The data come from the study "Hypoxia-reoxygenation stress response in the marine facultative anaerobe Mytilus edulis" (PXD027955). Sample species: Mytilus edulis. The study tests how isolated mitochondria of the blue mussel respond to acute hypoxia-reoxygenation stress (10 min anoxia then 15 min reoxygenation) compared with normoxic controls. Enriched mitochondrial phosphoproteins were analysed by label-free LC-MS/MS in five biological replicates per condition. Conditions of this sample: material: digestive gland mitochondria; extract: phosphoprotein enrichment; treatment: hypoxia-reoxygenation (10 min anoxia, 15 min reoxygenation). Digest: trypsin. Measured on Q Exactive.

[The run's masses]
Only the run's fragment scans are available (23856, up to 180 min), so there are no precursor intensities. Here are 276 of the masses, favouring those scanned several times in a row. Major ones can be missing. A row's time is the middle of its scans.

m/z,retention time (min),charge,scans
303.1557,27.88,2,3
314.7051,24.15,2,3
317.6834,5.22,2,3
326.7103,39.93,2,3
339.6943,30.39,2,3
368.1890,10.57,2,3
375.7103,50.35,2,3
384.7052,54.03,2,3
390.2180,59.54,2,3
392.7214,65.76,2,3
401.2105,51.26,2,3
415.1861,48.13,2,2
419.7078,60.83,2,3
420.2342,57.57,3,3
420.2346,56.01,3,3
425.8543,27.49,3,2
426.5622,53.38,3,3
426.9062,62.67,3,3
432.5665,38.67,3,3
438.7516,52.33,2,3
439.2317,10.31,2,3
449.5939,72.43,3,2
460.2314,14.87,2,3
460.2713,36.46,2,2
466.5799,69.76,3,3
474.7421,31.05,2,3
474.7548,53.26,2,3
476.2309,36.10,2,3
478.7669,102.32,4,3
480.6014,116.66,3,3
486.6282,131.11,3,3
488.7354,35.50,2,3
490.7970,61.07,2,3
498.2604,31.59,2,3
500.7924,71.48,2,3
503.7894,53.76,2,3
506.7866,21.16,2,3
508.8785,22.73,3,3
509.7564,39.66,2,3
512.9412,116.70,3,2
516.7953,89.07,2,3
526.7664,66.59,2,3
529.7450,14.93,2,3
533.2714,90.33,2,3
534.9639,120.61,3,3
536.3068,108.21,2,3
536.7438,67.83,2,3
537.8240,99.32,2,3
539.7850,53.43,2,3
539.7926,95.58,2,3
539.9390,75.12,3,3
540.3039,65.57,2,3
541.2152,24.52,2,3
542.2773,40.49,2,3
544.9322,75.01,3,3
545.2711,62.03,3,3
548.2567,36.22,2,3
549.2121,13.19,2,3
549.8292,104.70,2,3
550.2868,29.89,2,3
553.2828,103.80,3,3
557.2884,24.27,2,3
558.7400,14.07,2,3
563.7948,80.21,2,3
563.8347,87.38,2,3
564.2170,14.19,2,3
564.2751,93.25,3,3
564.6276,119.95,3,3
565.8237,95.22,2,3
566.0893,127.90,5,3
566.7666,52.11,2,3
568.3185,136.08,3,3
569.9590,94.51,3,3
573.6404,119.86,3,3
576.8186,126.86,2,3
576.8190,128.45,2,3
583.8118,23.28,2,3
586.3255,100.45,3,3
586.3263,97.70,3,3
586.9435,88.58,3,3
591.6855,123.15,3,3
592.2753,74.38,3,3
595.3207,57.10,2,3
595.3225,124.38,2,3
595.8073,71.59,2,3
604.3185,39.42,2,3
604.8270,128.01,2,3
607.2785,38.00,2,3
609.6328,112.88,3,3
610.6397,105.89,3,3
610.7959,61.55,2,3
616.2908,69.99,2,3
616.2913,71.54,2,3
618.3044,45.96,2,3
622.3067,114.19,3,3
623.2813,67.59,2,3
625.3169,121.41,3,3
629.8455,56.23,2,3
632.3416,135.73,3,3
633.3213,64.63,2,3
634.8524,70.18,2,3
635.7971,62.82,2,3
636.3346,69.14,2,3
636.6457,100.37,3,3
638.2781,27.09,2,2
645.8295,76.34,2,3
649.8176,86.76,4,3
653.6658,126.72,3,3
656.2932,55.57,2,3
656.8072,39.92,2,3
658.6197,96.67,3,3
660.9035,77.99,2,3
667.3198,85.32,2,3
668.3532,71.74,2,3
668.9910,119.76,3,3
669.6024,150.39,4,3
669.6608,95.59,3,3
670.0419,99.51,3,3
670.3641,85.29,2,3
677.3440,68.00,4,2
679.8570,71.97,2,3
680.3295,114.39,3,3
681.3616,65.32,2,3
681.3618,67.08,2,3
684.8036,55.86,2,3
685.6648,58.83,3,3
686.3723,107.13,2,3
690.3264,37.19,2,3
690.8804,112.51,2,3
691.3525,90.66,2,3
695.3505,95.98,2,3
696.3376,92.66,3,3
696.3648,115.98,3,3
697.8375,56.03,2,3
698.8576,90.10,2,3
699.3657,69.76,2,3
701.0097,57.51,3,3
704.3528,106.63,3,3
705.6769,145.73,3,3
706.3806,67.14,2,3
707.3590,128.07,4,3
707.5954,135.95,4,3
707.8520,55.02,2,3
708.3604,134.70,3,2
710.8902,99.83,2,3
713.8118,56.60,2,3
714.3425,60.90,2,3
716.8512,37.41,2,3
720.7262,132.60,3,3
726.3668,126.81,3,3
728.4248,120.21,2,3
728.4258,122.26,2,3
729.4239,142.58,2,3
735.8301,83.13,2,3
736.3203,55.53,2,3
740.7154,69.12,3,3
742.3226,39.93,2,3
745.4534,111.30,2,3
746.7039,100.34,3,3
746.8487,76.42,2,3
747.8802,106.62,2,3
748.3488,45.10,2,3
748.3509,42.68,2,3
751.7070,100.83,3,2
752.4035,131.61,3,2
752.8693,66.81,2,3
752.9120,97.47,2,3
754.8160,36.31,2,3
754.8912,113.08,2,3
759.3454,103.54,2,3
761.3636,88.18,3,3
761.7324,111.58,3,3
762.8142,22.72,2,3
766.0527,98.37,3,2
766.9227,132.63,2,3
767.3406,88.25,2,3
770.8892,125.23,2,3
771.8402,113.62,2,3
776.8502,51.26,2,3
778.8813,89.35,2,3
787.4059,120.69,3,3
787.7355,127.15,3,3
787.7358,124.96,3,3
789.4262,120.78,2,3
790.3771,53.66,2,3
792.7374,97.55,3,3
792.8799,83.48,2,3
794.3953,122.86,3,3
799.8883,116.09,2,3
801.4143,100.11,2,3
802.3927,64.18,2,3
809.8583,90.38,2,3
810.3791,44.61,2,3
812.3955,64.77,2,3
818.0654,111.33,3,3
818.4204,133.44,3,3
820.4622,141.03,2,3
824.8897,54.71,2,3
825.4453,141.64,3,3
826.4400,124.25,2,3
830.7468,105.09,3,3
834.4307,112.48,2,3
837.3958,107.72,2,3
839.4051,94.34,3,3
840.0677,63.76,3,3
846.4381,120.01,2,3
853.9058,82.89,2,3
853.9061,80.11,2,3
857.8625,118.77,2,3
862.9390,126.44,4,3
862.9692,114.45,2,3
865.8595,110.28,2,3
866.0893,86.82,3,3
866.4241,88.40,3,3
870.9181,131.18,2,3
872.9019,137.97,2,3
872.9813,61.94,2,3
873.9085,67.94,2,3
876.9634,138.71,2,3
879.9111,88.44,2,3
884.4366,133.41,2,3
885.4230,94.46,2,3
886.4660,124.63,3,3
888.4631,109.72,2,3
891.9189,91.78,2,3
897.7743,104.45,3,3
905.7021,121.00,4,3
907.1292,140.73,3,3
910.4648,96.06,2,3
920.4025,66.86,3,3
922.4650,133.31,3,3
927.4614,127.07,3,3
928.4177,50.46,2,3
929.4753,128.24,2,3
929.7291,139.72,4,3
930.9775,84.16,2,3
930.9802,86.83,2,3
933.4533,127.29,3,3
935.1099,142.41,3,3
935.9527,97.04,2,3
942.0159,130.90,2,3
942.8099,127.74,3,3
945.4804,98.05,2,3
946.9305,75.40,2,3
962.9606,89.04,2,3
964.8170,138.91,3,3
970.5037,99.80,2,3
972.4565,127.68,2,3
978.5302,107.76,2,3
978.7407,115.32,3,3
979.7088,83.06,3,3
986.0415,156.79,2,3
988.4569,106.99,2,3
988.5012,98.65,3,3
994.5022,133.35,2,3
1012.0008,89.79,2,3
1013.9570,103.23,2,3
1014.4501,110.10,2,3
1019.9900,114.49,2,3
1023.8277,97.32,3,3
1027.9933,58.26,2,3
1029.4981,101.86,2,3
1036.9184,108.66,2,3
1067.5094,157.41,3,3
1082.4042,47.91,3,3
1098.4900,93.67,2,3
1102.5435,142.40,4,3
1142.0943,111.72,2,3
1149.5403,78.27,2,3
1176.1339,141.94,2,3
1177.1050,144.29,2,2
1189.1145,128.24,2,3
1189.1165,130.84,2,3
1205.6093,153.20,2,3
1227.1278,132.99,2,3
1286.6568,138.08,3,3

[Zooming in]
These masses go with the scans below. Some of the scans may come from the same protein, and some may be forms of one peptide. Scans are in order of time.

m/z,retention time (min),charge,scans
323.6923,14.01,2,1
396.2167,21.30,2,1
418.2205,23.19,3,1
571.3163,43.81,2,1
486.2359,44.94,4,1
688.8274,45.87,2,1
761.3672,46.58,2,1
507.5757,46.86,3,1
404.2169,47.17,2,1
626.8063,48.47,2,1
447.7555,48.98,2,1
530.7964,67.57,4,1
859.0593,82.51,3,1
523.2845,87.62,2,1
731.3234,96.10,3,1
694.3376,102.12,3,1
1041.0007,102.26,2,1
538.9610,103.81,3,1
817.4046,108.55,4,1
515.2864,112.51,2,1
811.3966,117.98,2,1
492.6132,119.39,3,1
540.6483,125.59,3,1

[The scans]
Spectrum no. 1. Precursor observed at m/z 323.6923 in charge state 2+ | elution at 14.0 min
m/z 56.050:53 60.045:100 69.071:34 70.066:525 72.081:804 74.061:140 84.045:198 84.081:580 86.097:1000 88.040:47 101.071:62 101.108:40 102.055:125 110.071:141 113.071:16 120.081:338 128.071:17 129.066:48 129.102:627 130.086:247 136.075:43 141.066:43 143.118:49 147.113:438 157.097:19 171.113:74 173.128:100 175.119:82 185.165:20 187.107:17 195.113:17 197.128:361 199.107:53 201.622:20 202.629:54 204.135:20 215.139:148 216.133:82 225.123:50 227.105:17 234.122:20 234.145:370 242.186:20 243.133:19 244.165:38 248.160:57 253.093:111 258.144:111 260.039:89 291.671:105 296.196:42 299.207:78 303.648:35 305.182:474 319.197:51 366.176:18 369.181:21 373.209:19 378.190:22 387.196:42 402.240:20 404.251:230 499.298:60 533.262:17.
Annotated peaks: no ion series assigned
Proposed sequence: no peptide assigned

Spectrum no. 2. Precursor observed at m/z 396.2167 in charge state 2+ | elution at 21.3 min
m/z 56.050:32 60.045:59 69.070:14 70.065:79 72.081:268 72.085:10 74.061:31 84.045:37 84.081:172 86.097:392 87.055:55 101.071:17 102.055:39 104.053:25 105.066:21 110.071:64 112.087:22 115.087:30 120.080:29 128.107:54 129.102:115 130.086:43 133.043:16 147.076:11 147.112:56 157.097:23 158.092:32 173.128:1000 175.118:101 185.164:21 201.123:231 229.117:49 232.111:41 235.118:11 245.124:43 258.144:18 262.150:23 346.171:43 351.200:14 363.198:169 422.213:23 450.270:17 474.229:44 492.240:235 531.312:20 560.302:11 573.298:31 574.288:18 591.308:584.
Annotated peaks: 60.045 is a(1), 72.081 is imm V, 74.061 is imm T, 84.045 is imm E-H2O, 86.097 is imm L/I, 102.055 is imm E, 112.087 is imm R-NH3, 158.092 is y(1)-NH3, 173.128 is a(2), 175.118 is y(1), 201.123 is b(2), 229.117 is internal VE, 245.124 is y(2)-NH3, 262.150 is y(2), 346.171 is y(3)-NH3, 363.198 is y(3), 474.229 is y(4)-H2O, 492.240 is y(4), 573.298 is y(5)-H2O, 591.308 is y(5)
Proposed sequence: SIVETSR
Probability: 0.99
Protein: Proteasome subunit alpha type (MEDL_35177, A0A8S3STA3)

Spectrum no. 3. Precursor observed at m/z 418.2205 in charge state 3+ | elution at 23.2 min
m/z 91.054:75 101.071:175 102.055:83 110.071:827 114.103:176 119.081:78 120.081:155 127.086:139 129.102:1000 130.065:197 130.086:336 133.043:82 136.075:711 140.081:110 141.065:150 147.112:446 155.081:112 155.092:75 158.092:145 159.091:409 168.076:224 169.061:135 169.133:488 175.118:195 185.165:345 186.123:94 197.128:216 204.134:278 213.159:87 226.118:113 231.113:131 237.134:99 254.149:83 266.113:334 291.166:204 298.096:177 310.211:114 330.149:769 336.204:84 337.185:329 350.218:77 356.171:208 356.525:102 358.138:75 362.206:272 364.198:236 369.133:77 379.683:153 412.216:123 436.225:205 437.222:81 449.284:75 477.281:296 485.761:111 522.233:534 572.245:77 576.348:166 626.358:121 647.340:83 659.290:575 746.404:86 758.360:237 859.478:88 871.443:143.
Annotated peaks: 101.071 is a(1), 110.071 is imm H, 127.086 is internal GP-CO, 129.102 is y(1)-H2O, 130.086 is y(1)-NH3, 133.043 is imm C(cam), 147.112 is y(1), 155.081 is internal GP, 158.092 is a(2), 168.076 is b(2)-H2O, 169.061 is b(2)-NH3, 169.133 is internal PV-CO, 185.165 is internal VL-CO, 186.123 is y(2)-H2O, 197.128 is internal PV, 204.134 is y(2), 213.159 is internal VL, 237.134 is internal VH, 254.149 is internal GPV, 266.113 is b(3)-NH3, 291.166 is y(3), 298.096 is internal HC[+57.0215], 310.211 is internal PVL, 330.149 is y(6) 2+, 350.218 is internal LVH, 356.525 is y(10) 3+, 362.206 is y(4), 364.198 is b(4)-H2O, 369.133 is internal HC[+57.0215]A, 379.683 is y(7) 2+, 412.216 is precursor-H2O 3+, 436.225 is y(8) 2+, 437.222 is b(8)-H2O 2+, 449.284 is internal VLVH, 477.281 is b(5)-H2O, 485.761 is y(9) 2+, 522.233 is y(5), 576.348 is b(6)-H2O, 659.290 is y(6), 758.360 is y(7), 871.443 is y(8)
Proposed sequence: QGPVLVHC[+57.0215]ASGK
Probability: 0.99
Protein: Uncharacterized protein (MEDL_47423, A0A8S3TU63)

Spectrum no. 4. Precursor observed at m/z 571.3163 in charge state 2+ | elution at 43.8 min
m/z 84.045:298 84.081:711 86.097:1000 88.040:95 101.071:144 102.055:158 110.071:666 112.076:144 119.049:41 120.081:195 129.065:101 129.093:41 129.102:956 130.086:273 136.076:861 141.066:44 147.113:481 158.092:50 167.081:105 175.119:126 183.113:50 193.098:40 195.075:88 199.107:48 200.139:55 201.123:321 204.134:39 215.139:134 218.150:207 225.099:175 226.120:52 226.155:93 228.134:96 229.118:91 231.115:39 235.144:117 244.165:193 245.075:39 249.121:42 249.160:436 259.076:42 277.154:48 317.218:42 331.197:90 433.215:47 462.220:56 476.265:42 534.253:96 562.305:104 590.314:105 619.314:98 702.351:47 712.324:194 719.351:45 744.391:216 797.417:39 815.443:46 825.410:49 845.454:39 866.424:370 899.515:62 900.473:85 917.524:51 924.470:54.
Annotated peaks: 84.081 is imm K-NH3, 86.097 is imm L/I, 88.040 is imm D, 110.071 is imm H, 129.102 is y(1)-H2O, 130.086 is y(1)-NH3, 147.113 is y(1), 200.139 is y(2)-H2O, 201.123 is y(2)-NH3, 218.150 is y(2), 225.099 is b(2), 317.218 is y(3), 562.305 is precursor-H2O 2+, 712.324 is b(7), 797.417 is a(8), 825.410 is b(8), 899.515 is y(9)-H2O, 917.524 is y(9), 924.470 is b(9)
Proposed sequence: HSTTGLDIVAK
Probability: 0.99
Protein: Beta-galactosidase (MEDL_59306, A0A8S3UM38)

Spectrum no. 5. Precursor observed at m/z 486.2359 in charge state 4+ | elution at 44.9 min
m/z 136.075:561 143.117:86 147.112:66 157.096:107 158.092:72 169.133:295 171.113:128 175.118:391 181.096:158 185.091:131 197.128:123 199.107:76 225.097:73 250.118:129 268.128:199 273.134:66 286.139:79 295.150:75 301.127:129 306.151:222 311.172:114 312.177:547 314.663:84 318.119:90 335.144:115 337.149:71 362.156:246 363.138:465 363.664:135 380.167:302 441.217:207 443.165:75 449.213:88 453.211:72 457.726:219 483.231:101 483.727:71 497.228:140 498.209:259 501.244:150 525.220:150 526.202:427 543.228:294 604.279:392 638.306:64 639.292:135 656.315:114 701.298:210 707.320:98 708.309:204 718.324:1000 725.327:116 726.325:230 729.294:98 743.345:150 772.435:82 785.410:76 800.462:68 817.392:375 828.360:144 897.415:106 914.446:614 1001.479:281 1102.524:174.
Annotated peaks: 136.075 is imm Y, 157.096 is internal SP-CO, 158.092 is y(1)-NH3, 169.133 is internal PV-CO, 171.113 is internal PT-CO, 175.118 is y(1), 181.096 is internal PT-H2O, 185.091 is internal SP, 197.128 is internal PV, 199.107 is internal PT, 225.097 is b(2)-H2O, 268.128 is internal SPT-H2O, 273.134 is y(6) 3+, 286.139 is internal SPT, 295.150 is y(2)-NH3, 301.127 is internal HY, 311.172 is internal PVN, 312.177 is y(2), 362.156 is b(3)-H2O, 363.138 is b(3)-NH3, 363.664 is b(6)-NH3 2+, 380.167 is b(3), 441.217 is y(3), 449.213 is y(7)-NH3 2+, 457.726 is y(7) 2+, 501.244 is y(8) 2+, 525.220 is b(4)-H2O, 526.202 is b(4)-NH3, 543.228 is b(4), 604.279 is y(4), 638.306 is b(5)-H2O, 639.292 is b(5)-NH3, 656.315 is b(5), 701.298 is y(5)-NH3, 718.324 is y(5), 725.327 is b(6)-H2O, 726.325 is b(6)-NH3, 743.345 is b(6), 817.392 is y(6), 897.415 is y(7)-NH3, 914.446 is y(7), 1001.479 is y(8), 1102.524 is y(9)
Proposed sequence: QNHYISPTSPVNYEHR
Probability: 0.99
Protein: Uncharacterized protein (MEDL_47423, A0A8S3TU63)

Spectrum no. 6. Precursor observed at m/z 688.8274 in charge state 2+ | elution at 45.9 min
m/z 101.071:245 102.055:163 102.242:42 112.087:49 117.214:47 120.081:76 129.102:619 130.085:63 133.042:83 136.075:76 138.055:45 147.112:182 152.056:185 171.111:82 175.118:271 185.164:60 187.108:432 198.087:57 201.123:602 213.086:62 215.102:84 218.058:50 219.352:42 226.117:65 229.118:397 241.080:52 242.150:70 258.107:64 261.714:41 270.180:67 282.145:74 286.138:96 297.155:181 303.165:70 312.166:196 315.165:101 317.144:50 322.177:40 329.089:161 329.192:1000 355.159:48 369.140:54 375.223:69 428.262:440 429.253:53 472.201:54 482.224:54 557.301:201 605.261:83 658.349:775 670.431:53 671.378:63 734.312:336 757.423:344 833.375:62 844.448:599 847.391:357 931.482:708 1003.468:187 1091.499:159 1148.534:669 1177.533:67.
Annotated peaks: 102.055 is imm E, 112.087 is imm R-NH3, 133.042 is imm C(cam), 175.118 is y(1), 187.108 is internal SV, 201.123 is a(2), 218.058 is internal GC[+57.0215], 229.118 is b(2), 286.138 is b(3), 312.166 is y(3)-NH3, 329.192 is y(3), 428.262 is y(4), 557.301 is y(5), 658.349 is y(6), 757.423 is y(7), 844.448 is y(8), 931.482 is y(9), 1148.534 is y(11)
Proposed sequence: VEGC[+57.0215]SSVTEVPGR
Probability: 0.99
Protein: Exocyst complex component 8 (MEDL_68704, A0A8S3VSA2)

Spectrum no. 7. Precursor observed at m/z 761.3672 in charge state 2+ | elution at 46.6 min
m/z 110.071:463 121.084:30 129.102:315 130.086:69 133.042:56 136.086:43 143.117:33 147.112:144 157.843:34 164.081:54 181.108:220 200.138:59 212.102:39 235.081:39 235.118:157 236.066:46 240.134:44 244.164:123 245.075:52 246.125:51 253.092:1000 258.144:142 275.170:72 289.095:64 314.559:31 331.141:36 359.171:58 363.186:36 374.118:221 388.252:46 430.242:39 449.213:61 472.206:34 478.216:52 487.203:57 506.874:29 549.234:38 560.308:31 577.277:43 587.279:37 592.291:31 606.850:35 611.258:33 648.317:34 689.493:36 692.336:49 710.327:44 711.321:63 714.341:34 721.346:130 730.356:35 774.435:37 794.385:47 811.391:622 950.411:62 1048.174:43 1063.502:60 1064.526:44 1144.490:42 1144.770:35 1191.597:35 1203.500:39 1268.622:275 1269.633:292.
Annotated peaks: 110.071 is imm H, 129.102 is y(1)-H2O, 130.086 is y(1)-NH3, 147.112 is y(1), 212.102 is internal PN, 235.081 is b(2)-H2O, 235.118 is internal PH, 253.092 is b(2), 258.144 is y(2)-H2O, 359.171 is internal PNF, 363.186 is y(3), 449.213 is internal PHVD, 478.216 is y(4), 577.277 is y(5), 611.258 is b(5), 692.336 is y(12) 2+, 710.327 is b(6), 714.341 is y(6), 811.391 is y(7), 1268.622 is y(11), 1269.633 is y(11) iso1
Proposed sequence: HDPNFVPHVDSEK as its M+1 isotope
Probability: 0.90
Protein: Uncharacterized protein (MEDL_47423, A0A8S3TU63)

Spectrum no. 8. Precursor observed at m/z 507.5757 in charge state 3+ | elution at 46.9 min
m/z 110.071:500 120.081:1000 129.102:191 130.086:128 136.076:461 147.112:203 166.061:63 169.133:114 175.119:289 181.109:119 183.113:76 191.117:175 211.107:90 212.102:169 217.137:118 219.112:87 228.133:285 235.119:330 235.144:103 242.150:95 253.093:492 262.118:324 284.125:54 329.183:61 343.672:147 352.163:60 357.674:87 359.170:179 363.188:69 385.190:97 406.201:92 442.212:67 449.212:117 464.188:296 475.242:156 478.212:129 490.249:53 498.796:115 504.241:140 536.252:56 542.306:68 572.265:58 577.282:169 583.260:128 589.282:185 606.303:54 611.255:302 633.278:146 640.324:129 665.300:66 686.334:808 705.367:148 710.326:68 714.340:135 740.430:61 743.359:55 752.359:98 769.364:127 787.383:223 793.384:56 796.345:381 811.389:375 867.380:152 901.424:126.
Annotated peaks: 110.071 is imm H, 120.081 is imm F, 129.102 is y(1)-H2O, 130.086 is y(1)-NH3, 147.112 is y(1), 253.093 is b(2), 352.163 is internal HVD, 357.674 is y(6) 2+, 359.170 is internal PNF, 363.188 is y(3), 406.201 is y(7) 2+, 449.212 is internal PHVD, 464.188 is b(4), 478.212 is y(4), 577.282 is y(5), 583.260 is a(5), 611.255 is b(5), 710.326 is b(6), 714.340 is y(6), 793.384 is y(7)-H2O, 811.389 is y(7)
Proposed sequence: HDPNFVPHVDSEK
Probability: 0.99
Protein: Uncharacterized protein (MEDL_47423, A0A8S3TU63)

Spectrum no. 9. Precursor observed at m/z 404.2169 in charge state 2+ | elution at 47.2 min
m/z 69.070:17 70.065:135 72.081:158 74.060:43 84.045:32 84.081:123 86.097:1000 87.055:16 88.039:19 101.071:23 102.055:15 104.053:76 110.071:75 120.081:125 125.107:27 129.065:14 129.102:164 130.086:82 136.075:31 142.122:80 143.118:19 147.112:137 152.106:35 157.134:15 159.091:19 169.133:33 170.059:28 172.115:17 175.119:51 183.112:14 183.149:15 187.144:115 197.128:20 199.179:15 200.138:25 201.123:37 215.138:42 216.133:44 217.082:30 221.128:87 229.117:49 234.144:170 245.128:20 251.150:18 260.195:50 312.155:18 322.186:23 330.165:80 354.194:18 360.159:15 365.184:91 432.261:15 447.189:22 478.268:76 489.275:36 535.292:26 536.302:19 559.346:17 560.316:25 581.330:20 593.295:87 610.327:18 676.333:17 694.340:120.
Annotated peaks: 74.060 is imm T, 84.081 is imm K-NH3, 86.097 is imm L/I, 88.039 is imm D, 104.053 is imm M, 129.102 is y(1)-H2O, 130.086 is y(1)-NH3, 147.112 is y(1), 187.144 is a(2), 197.128 is b(2)-H2O, 201.123 is internal DL-CO, 215.138 is b(2), 216.133 is y(2)-H2O, 217.082 is internal TD, 229.117 is internal DL, 234.144 is y(2), 312.155 is b(3)-H2O, 330.165 is b(3), 360.159 is internal DLM, 365.184 is y(3), 447.189 is internal DLMS, 478.268 is y(4), 593.295 is y(5), 676.333 is y(6)-H2O, 694.340 is y(6)
Proposed sequence: LTDLMSK
Probability: 0.99
Protein: sphinganine-1-phosphate aldolase (MEDL_7266, A0A8S3QE47)

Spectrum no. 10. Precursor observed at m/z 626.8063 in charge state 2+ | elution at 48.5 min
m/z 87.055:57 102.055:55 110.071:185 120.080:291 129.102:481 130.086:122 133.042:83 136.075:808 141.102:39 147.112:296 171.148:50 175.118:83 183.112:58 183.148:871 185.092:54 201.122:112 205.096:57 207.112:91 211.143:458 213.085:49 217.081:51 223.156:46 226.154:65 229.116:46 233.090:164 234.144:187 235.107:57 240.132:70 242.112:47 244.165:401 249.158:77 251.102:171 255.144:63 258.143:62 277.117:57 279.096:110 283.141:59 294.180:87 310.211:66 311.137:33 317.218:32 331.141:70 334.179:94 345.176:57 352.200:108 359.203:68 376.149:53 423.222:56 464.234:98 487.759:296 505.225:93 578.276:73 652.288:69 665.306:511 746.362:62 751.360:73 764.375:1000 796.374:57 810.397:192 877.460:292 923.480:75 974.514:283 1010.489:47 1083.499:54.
Annotated peaks: 87.055 is imm N, 102.055 is imm E, 129.102 is y(1)-H2O, 130.086 is y(1)-NH3, 136.075 is imm Y, 147.112 is y(1), 183.148 is internal PI-CO, 185.092 is internal DP-CO, 211.143 is internal PI, 213.085 is internal DP, 217.081 is internal ES, 234.144 is y(2), 251.102 is a(2), 279.096 is b(2), 310.211 is internal PIV, 345.176 is y(3)-H2O, 376.149 is b(3), 464.234 is y(4), 487.759 is y(9) 2+, 578.276 is y(5), 665.306 is y(6), 746.362 is y(7)-H2O, 764.375 is y(7), 877.460 is y(8), 974.514 is y(9)
Proposed sequence: YDPIVSNTESK
Probability: 0.99
Protein: CASP2 (MEDL_18066, A0A8S3R4B8)
Another precursor seems to contribute: VAC[+57.0215]IGAWHPSR, 2+, precursor 627.31. Ions: 175.118 is y(1), 331.141 is b(3), 359.203 is y(3), 810.397 is y(7), 923.480 is y(8)

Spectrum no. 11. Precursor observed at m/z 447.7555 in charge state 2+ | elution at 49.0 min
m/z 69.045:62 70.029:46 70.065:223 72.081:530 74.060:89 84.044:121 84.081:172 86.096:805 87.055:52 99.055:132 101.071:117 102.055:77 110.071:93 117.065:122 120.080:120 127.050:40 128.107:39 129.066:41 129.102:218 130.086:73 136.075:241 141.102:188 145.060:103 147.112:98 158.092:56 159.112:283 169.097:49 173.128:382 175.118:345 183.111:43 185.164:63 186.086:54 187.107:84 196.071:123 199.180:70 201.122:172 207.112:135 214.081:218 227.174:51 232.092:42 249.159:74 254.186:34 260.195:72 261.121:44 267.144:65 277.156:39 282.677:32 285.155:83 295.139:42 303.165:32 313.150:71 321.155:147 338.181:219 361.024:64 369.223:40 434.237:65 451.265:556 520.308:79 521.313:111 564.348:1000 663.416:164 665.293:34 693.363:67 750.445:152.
Annotated peaks: 72.081 is imm V, 86.096 is imm L/I, 117.065 is a(2), 127.050 is b(2)-H2O, 136.075 is imm Y, 145.060 is b(2), 158.092 is y(1)-NH3, 159.112 is internal SV-CO, 169.097 is internal SV-H2O, 175.118 is y(1), 187.107 is internal SV, 199.180 is internal IL-CO, 214.081 is b(3)-H2O, 227.174 is internal IL, 232.092 is b(3), 249.159 is internal LY-CO, 277.156 is internal LY, 282.677 is y(4) 2+, 313.150 is b(4)-H2O, 321.155 is y(2)-NH3, 338.181 is y(2), 434.237 is y(3)-NH3, 451.265 is y(3), 564.348 is y(4), 663.416 is y(5), 750.445 is y(6)
Proposed sequence: GSSVILYR
Probability: 0.99
Protein: sphinganine-1-phosphate aldolase (MEDL_7266, A0A8S3QE47)

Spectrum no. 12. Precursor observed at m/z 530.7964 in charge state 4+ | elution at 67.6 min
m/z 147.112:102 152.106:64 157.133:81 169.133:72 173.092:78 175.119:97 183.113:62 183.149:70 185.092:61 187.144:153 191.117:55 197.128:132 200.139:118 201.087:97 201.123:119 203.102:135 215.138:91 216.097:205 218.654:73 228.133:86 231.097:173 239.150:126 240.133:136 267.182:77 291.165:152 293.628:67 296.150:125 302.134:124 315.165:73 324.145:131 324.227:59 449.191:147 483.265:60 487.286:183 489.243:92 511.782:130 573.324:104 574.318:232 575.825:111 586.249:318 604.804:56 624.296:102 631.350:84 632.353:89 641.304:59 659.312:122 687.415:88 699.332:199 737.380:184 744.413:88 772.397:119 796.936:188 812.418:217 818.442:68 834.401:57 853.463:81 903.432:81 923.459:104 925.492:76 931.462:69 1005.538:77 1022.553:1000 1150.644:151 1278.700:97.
Annotated peaks: 173.092 is internal EA-CO, 175.119 is y(1), 183.113 is internal IS-H2O, 187.144 is a(2), 197.128 is b(2)-H2O, 200.139 is internal QV-CO, 201.087 is internal EA, 201.123 is internal IS, 203.102 is internal TE-CO, 215.138 is b(2), 216.097 is internal SQ, 228.133 is internal QV, 231.097 is internal TE, 293.628 is y(4) 2+, 302.134 is internal TEA, 315.165 is internal SQV, 324.227 is internal PIL, 449.191 is y(3), 511.782 is y(8) 2+, 575.825 is y(9) 2+, 586.249 is y(4), 631.350 is y(10)-NH3 2+, 699.332 is y(5), 796.936 is y(13) 2+, 812.418 is y(6), 925.492 is y(7), 1005.538 is y(8)-NH3, 1022.553 is y(8), 1150.644 is y(9), 1278.700 is y(10)
Proposed sequence: LTEAISQVQKPILLHC[+57.0215]NR
Probability: 0.99
Protein: Uncharacterized protein (MEDL_47423, A0A8S3TU63)

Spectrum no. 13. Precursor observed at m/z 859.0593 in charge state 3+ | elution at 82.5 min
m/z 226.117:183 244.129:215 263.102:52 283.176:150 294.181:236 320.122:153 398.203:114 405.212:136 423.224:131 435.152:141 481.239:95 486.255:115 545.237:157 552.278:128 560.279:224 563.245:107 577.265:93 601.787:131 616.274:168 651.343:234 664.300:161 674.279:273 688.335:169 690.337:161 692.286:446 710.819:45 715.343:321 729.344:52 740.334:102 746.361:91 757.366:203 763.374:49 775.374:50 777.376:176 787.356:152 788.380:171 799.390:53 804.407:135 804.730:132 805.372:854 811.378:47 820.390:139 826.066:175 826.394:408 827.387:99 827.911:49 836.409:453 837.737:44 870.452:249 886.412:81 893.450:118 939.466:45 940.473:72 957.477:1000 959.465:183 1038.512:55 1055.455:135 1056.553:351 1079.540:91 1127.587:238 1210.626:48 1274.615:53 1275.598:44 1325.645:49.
Annotated peaks: no ion series assigned
Proposed sequence: unassigned

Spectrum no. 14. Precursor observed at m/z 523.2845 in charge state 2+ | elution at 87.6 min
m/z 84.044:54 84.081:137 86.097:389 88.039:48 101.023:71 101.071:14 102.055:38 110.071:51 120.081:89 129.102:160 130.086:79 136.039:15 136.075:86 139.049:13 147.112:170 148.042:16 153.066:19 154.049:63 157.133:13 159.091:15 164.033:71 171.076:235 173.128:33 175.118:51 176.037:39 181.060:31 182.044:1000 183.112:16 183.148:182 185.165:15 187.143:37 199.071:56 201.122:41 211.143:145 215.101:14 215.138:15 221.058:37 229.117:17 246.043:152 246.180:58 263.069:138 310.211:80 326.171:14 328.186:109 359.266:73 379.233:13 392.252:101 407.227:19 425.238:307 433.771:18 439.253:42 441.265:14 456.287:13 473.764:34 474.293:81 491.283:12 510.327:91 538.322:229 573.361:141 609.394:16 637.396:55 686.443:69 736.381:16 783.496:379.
Annotated peaks: 84.081 is imm K-NH3, 86.097 is imm L/I, 88.039 is a(1), 129.102 is y(1)-H2O, 130.086 is y(1)-NH3, 147.112 is y(1), 199.071 is b(2)-CH4SO, 246.180 is y(2), 263.069 is b(2), 310.211 is internal PIV, 328.186 is internal IVD, 359.266 is y(3), 392.252 is y(7) 2+, 425.238 is internal PIVD, 456.287 is y(4)-H2O, 474.293 is y(4), 491.283 is precursor-CH4SO 2+, 538.322 is internal PIVDL, 573.361 is y(5), 686.443 is y(6), 736.381 is b(7)-CH4SO, 783.496 is y(7)
Proposed sequence: DM[+15.9949]PIVDLVK
Probability: 0.99
Protein: Proteasome subunit alpha type (MEDL_35177, A0A8S3STA3)

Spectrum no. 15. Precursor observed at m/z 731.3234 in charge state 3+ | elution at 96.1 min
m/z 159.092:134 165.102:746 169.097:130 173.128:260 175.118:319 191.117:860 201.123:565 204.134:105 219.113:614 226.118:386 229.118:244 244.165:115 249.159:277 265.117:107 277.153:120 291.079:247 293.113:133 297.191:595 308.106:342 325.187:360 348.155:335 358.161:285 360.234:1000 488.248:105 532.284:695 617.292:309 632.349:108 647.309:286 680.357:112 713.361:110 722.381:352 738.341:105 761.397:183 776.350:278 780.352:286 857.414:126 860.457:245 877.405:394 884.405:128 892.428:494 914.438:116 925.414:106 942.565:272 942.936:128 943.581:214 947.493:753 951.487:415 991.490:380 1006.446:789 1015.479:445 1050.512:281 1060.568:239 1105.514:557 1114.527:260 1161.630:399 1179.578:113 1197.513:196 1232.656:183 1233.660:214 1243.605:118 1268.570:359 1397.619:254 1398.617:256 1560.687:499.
Annotated peaks: 175.118 is y(1), 226.118 is internal PAG, 308.106 is b(2), 325.187 is internal PAGV, 360.234 is y(3), 488.248 is internal PAGVY, 532.284 is y(5), 617.292 is internal PAGVYE, 647.309 is y(6), 776.350 is y(7), 877.405 is y(8), 942.936 is y(17) 2+, 1006.446 is y(9), 1105.514 is y(10), 1268.570 is y(11), 1397.619 is y(12), 1398.617 is b(12)-H2O, 1560.687 is y(13)
Proposed sequence: FC[+57.0215]PAGVYEYVETEDGN[+0.9840]GKR
Probability: 0.98
Protein: Electron transfer flavoprotein-ubiquinone oxidoreductase (MEDL_55155, A0A8S3UL54)

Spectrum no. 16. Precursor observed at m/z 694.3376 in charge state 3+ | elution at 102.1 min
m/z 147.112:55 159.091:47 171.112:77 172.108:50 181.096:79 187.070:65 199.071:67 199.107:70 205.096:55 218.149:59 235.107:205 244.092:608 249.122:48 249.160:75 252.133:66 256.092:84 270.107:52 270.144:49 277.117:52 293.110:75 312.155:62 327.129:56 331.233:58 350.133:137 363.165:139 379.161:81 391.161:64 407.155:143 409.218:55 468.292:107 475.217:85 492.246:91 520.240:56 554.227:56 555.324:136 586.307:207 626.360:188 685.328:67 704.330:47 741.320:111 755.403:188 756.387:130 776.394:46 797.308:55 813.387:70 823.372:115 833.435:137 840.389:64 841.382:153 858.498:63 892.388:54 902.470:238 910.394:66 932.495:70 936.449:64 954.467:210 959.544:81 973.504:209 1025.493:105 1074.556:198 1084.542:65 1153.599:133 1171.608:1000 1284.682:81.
Annotated peaks: 147.112 is y(1), 171.112 is internal PT-CO, 181.096 is internal PT-H2O, 187.070 is internal GE, 199.107 is internal PT, 205.096 is internal FG, 218.149 is y(2), 244.092 is b(3), 249.122 is internal FE-CO, 252.133 is internal PTA-H2O, 270.144 is internal PTA, 277.117 is internal FE, 293.110 is internal EY, 331.233 is y(3), 350.133 is internal GEY, 363.165 is a(4), 391.161 is b(4), 407.155 is internal GGEY, 409.218 is internal ASHI, 468.292 is y(4), 555.324 is y(5), 586.307 is y(11) 2+, 626.360 is y(6), 755.403 is y(7), 797.308 is b(8), 892.388 is b(9)-H2O, 902.470 is y(8), 910.394 is b(9), 973.504 is y(9), 1074.556 is y(10), 1153.599 is y(11)-H2O, 1171.608 is y(11), 1284.682 is y(12)
Proposed sequence: AGDFGGEYLPTAFEASHIAK
Probability: 0.99
Protein: Uncharacterized protein (MEDL_47423, A0A8S3TU63)

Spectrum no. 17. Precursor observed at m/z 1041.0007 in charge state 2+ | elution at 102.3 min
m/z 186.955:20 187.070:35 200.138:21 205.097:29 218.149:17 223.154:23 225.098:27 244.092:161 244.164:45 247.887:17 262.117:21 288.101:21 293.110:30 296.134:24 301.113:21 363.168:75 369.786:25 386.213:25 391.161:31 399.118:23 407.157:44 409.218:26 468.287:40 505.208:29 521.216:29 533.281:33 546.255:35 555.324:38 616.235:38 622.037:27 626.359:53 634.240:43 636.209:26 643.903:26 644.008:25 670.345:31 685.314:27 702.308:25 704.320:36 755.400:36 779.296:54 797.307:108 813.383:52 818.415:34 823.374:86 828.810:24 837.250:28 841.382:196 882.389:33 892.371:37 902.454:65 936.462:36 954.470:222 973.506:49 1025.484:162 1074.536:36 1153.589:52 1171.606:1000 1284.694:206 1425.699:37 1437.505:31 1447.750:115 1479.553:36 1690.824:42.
The same neutral mass as scan 16, in a different charge state and at about the same time. The peaks in common include that scan's y(2), y(4), y(5), y(6), y(7), y(9), y(11) and y(12).
Annotated peaks: 187.070 is internal GE, 200.138 is y(2)-H2O, 205.097 is internal FG, 218.149 is y(2), 225.098 is internal SH, 244.092 is b(3), 262.117 is internal FGG, 293.110 is internal EY, 296.134 is internal ASH, 363.168 is a(4), 391.161 is b(4), 407.157 is internal GGEY, 409.218 is internal ASHI, 468.287 is y(4), 505.208 is b(6), 546.255 is internal PTAFE, 555.324 is y(5), 616.235 is b(7)-H2O, 626.359 is y(6), 634.240 is b(7), 755.400 is y(7), 779.296 is b(8)-H2O, 797.307 is b(8), 892.371 is b(9)-H2O, 973.506 is y(9), 1153.589 is y(11)-H2O, 1171.606 is y(11), 1284.694 is y(12), 1447.750 is y(13), 1690.824 is y(16)
Proposed sequence: AGDFGGEYLPTAFEASHIAK
Probability: 0.99
Protein: Uncharacterized protein (MEDL_47423, A0A8S3TU63)

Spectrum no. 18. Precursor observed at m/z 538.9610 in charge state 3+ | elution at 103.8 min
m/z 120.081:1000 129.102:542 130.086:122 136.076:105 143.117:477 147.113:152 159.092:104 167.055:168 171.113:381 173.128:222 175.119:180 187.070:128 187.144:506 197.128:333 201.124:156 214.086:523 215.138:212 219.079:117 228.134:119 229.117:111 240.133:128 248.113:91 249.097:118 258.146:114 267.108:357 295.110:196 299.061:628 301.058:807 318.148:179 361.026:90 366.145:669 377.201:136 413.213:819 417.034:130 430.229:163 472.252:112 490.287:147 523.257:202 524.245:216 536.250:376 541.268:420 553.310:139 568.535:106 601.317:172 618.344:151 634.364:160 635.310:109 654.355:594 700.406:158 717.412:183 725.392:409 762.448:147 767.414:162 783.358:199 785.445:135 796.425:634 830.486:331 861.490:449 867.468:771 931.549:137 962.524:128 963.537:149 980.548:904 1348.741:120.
Annotated peaks: 120.081 is imm F, 129.102 is y(1)-H2O, 130.086 is y(1)-NH3, 143.117 is a(2), 147.113 is y(1), 171.113 is b(2), 219.079 is internal M[+15.9949]A, 249.097 is internal HE-H2O, 258.146 is y(2)-H2O, 267.108 is internal HE, 295.110 is internal FM[+15.9949], 318.148 is internal M[+15.9949]AV, 366.145 is internal AFM[+15.9949], 413.213 is y(3), 472.252 is b(5)-CH4SO, 523.257 is y(4)-H2O, 524.245 is y(4)-NH3, 536.250 is b(5), 541.268 is y(4), 635.310 is b(6), 654.355 is y(5), 725.392 is y(6), 796.425 is y(7), 867.468 is y(8), 962.524 is y(9)-H2O, 963.537 is y(9)-NH3, 980.548 is y(9)
Proposed sequence: VAFM[+15.9949]AVLAAALQHEK
Probability: 0.99
Protein: Uncharacterized protein (MEDL_47423, A0A8S3TU63)

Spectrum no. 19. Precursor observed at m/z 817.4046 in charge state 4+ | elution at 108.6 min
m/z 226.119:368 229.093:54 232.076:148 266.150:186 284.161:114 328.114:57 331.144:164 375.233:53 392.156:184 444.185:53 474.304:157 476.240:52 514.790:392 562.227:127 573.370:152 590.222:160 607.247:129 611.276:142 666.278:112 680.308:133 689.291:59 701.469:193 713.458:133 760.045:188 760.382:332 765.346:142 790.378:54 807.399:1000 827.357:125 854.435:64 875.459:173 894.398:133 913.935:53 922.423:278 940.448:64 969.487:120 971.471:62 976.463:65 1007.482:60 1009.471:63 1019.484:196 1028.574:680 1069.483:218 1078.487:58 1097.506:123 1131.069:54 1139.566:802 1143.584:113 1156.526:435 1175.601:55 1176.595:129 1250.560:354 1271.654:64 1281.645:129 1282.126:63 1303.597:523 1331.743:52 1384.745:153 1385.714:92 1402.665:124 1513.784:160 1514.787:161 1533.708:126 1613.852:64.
Annotated peaks: 266.150 is internal VPS-H2O, 284.161 is internal VPS, 328.114 is internal DPD, 375.233 is y(3), 392.156 is internal NNY, 444.185 is b(4), 474.304 is y(4), 514.790 is y(9) 2+, 573.370 is y(5), 590.222 is b(5)-NH3, 607.247 is b(5), 666.278 is internal PGWGMH, 689.291 is b(6)-NH3, 701.469 is y(6), 760.045 is y(20) 3+, 760.382 is y(20) 3+ iso1, 854.435 is y(23) 3+, 875.459 is y(15) 2+, 969.487 is y(17) 2+, 971.471 is b(9)-H2O, 1028.574 is y(9), 1069.483 is b(10)-NH3, 1131.069 is y(20)-NH3 2+, 1139.566 is y(20) 2+, 1143.584 is y(10), 1271.654 is y(11), 1384.745 is y(12), 1513.784 is y(13), 1514.787 is y(13) iso1
Proposed sequence: NTNNYVPSVPGWGMHVEIQDPDDKVVLSR
Probability: 0.99
Protein: TMED4_9_11 (MEDL_44841, A0A8S3TF10)

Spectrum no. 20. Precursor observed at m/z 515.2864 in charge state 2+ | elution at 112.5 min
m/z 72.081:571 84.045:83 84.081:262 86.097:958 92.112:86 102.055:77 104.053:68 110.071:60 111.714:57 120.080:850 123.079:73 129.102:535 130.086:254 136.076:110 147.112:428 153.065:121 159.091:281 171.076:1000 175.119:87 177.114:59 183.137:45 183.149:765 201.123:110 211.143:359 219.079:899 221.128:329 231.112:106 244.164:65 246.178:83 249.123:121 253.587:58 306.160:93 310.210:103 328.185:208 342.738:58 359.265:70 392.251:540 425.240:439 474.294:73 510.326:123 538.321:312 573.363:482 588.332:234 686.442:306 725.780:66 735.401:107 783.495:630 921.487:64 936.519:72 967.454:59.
Relative to scan 14, the neutral mass is about 16.00 Da lighter. Shared peaks include scan 14's y(1), y(2), y(3), y(4), y(5), y(6), y(7) and y(7) 2+.
Annotated peaks: 72.081 is imm V, 84.081 is imm K-NH3, 86.097 is imm L/I, 104.053 is imm M, 129.102 is y(1)-H2O, 130.086 is y(1)-NH3, 147.112 is y(1), 183.149 is internal PI-CO, 211.143 is internal PI, 219.079 is a(2), 246.178 is y(2), 310.210 is internal PIV, 328.185 is internal IVD, 359.265 is y(3), 392.251 is y(7) 2+, 425.240 is internal PIVD, 474.294 is y(4), 538.321 is internal PIVDL, 573.363 is y(5), 686.442 is y(6), 783.495 is y(7)
Proposed sequence: DMPIVDLVK
Probability: 0.99
Protein: Proteasome subunit alpha type (MEDL_35177, A0A8S3STA3)

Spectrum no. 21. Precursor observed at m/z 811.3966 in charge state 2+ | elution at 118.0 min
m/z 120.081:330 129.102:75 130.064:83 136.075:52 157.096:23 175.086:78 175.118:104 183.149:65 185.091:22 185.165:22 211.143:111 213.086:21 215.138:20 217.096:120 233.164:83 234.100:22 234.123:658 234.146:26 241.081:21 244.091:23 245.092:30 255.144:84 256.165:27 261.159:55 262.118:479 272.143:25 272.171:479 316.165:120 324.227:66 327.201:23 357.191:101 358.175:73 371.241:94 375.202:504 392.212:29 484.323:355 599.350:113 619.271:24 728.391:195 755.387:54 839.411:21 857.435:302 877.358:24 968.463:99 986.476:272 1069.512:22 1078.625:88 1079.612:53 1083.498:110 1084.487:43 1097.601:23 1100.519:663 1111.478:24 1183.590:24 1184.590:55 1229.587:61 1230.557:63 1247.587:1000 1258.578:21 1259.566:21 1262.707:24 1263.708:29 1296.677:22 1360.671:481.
Annotated peaks: 120.081 is imm F, 175.118 is y(1), 233.164 is internal FL-CO, 234.123 is a(2), 244.091 is internal NE, 245.092 is b(2)-NH3, 255.144 is y(2)-NH3, 261.159 is internal FL, 262.118 is b(2), 272.171 is y(2), 357.191 is b(3)-H2O, 358.175 is b(3)-NH3, 371.241 is y(3), 375.202 is b(3), 484.323 is y(4), 599.350 is y(5), 728.391 is y(6), 857.435 is y(7), 968.463 is y(8)-H2O, 986.476 is y(8), 1083.498 is y(9)-NH3, 1100.519 is y(9), 1229.587 is y(10)-H2O, 1230.557 is y(10)-NH3, 1247.587 is y(10), 1360.671 is y(11)
Proposed sequence: NFLFNEEEDLVPR
Probability: 0.99
Protein: sphinganine-1-phosphate aldolase (MEDL_7266, A0A8S3QE47)

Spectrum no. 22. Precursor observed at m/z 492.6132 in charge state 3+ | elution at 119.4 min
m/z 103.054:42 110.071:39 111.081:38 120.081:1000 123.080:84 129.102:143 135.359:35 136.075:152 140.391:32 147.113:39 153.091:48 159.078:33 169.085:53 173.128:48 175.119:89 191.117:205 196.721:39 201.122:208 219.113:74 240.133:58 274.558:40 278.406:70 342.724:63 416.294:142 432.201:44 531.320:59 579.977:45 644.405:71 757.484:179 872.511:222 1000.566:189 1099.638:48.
Annotated peaks: 120.081 is imm F, 173.128 is internal TV-CO, 175.119 is y(1), 191.117 is a(2), 201.122 is internal TV, 219.113 is b(2), 416.294 is y(3), 531.320 is y(4), 644.405 is y(5), 757.484 is y(6), 872.511 is y(7), 1000.566 is y(8), 1099.638 is y(9)
Proposed sequence: FAGTVQDLLDKLR
Probability: 0.99
Protein: Beta-galactosidase (MEDL_59306, A0A8S3UM38)

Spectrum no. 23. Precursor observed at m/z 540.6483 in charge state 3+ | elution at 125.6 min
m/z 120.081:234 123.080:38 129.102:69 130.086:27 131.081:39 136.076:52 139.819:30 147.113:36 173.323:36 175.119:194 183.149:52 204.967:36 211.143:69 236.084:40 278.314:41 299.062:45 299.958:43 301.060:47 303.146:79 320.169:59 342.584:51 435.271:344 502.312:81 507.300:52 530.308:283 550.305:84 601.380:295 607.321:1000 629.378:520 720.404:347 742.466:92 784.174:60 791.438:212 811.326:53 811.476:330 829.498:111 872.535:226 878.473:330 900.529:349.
Annotated peaks: no ion series assigned
Proposed sequence: unknown

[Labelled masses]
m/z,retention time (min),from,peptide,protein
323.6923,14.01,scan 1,unknown,-
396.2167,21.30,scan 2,SIVETSR,Proteasome subunit alpha type (A0A8S3STA3)
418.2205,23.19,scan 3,QGPVLVHC[+57.0215]ASGK,Uncharacterized protein (A0A8S3TU63)
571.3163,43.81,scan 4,HSTTGLDIVAK,Beta-galactosidase (A0A8S3UM38)
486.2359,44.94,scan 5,QNHYISPTSPVNYEHR,Uncharacterized protein (A0A8S3TU63)
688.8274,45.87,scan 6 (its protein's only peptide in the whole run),VEGC[+57.0215]SSVTEVPGR,Exocyst complex component 8 (A0A8S3VSA2) (rests on one peptide)
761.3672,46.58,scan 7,HDPNFVPHVDSEK as its M+1 isotope,Uncharacterized protein (A0A8S3TU63)
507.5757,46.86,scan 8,HDPNFVPHVDSEK,Uncharacterized protein (A0A8S3TU63)
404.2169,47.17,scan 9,LTDLMSK,sphinganine-1-phosphate aldolase (A0A8S3QE47)
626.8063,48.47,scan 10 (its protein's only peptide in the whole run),YDPIVSNTESK,CASP2 (A0A8S3R4B8) (rests on one peptide)
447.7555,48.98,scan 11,GSSVILYR,sphinganine-1-phosphate aldolase (A0A8S3QE47)
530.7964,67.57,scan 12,LTEAISQVQKPILLHC[+57.0215]NR,Uncharacterized protein (A0A8S3TU63)
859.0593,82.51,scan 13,unknown,-
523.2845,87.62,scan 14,DM[+15.9949]PIVDLVK,Proteasome subunit alpha type (A0A8S3STA3)
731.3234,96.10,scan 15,FC[+57.0215]PAGVYEYVETEDGN[+0.9840]GKR,Electron transfer flavoprotein-ubiquinone oxidoreductase (A0A8S3UL54)
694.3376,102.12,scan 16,AGDFGGEYLPTAFEASHIAK,Uncharacterized protein (A0A8S3TU63)
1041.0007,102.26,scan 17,AGDFGGEYLPTAFEASHIAK,Uncharacterized protein (A0A8S3TU63)
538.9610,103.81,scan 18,VAFM[+15.9949]AVLAAALQHEK,Uncharacterized protein (A0A8S3TU63)
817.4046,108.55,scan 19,NTNNYVPSVPGWGMHVEIQDPDDKVVLSR,TMED4_9_11 (A0A8S3TF10)
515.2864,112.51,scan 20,DMPIVDLVK,Proteasome subunit alpha type (A0A8S3STA3)
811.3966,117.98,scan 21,NFLFNEEEDLVPR,sphinganine-1-phosphate aldolase (A0A8S3QE47)
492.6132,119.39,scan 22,FAGTVQDLLDKLR,Beta-galactosidase (A0A8S3UM38)
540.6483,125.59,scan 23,unknown,-

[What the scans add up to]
- Scans 2, 14 and 20: 2 peptides of Proteasome subunit alpha type (MEDL_35177, A0A8S3STA3). These scans cover residues 87-93 and 184-192 of its 255 residues.
- Scans 3, 5, 7, 8, 12, 16, 17 and 18: 6 peptides of Uncharacterized protein (MEDL_47423, A0A8S3TU63). These scans cover residues 95-114, 139-156, 174-186, 319-334, 390-401 and 403-417 of its 459 residues.
- Scans 4 and 22: 2 peptides of Beta-galactosidase (MEDL_59306, A0A8S3UM38). These scans cover residues 339-349 and 440-452 of its 723 residues.
- Scans 9, 11 and 21: 3 peptides of sphinganine-1-phosphate aldolase (MEDL_7266, A0A8S3QE47). These scans cover residues 51-63, 149-155 and 338-345 of its 545 residues.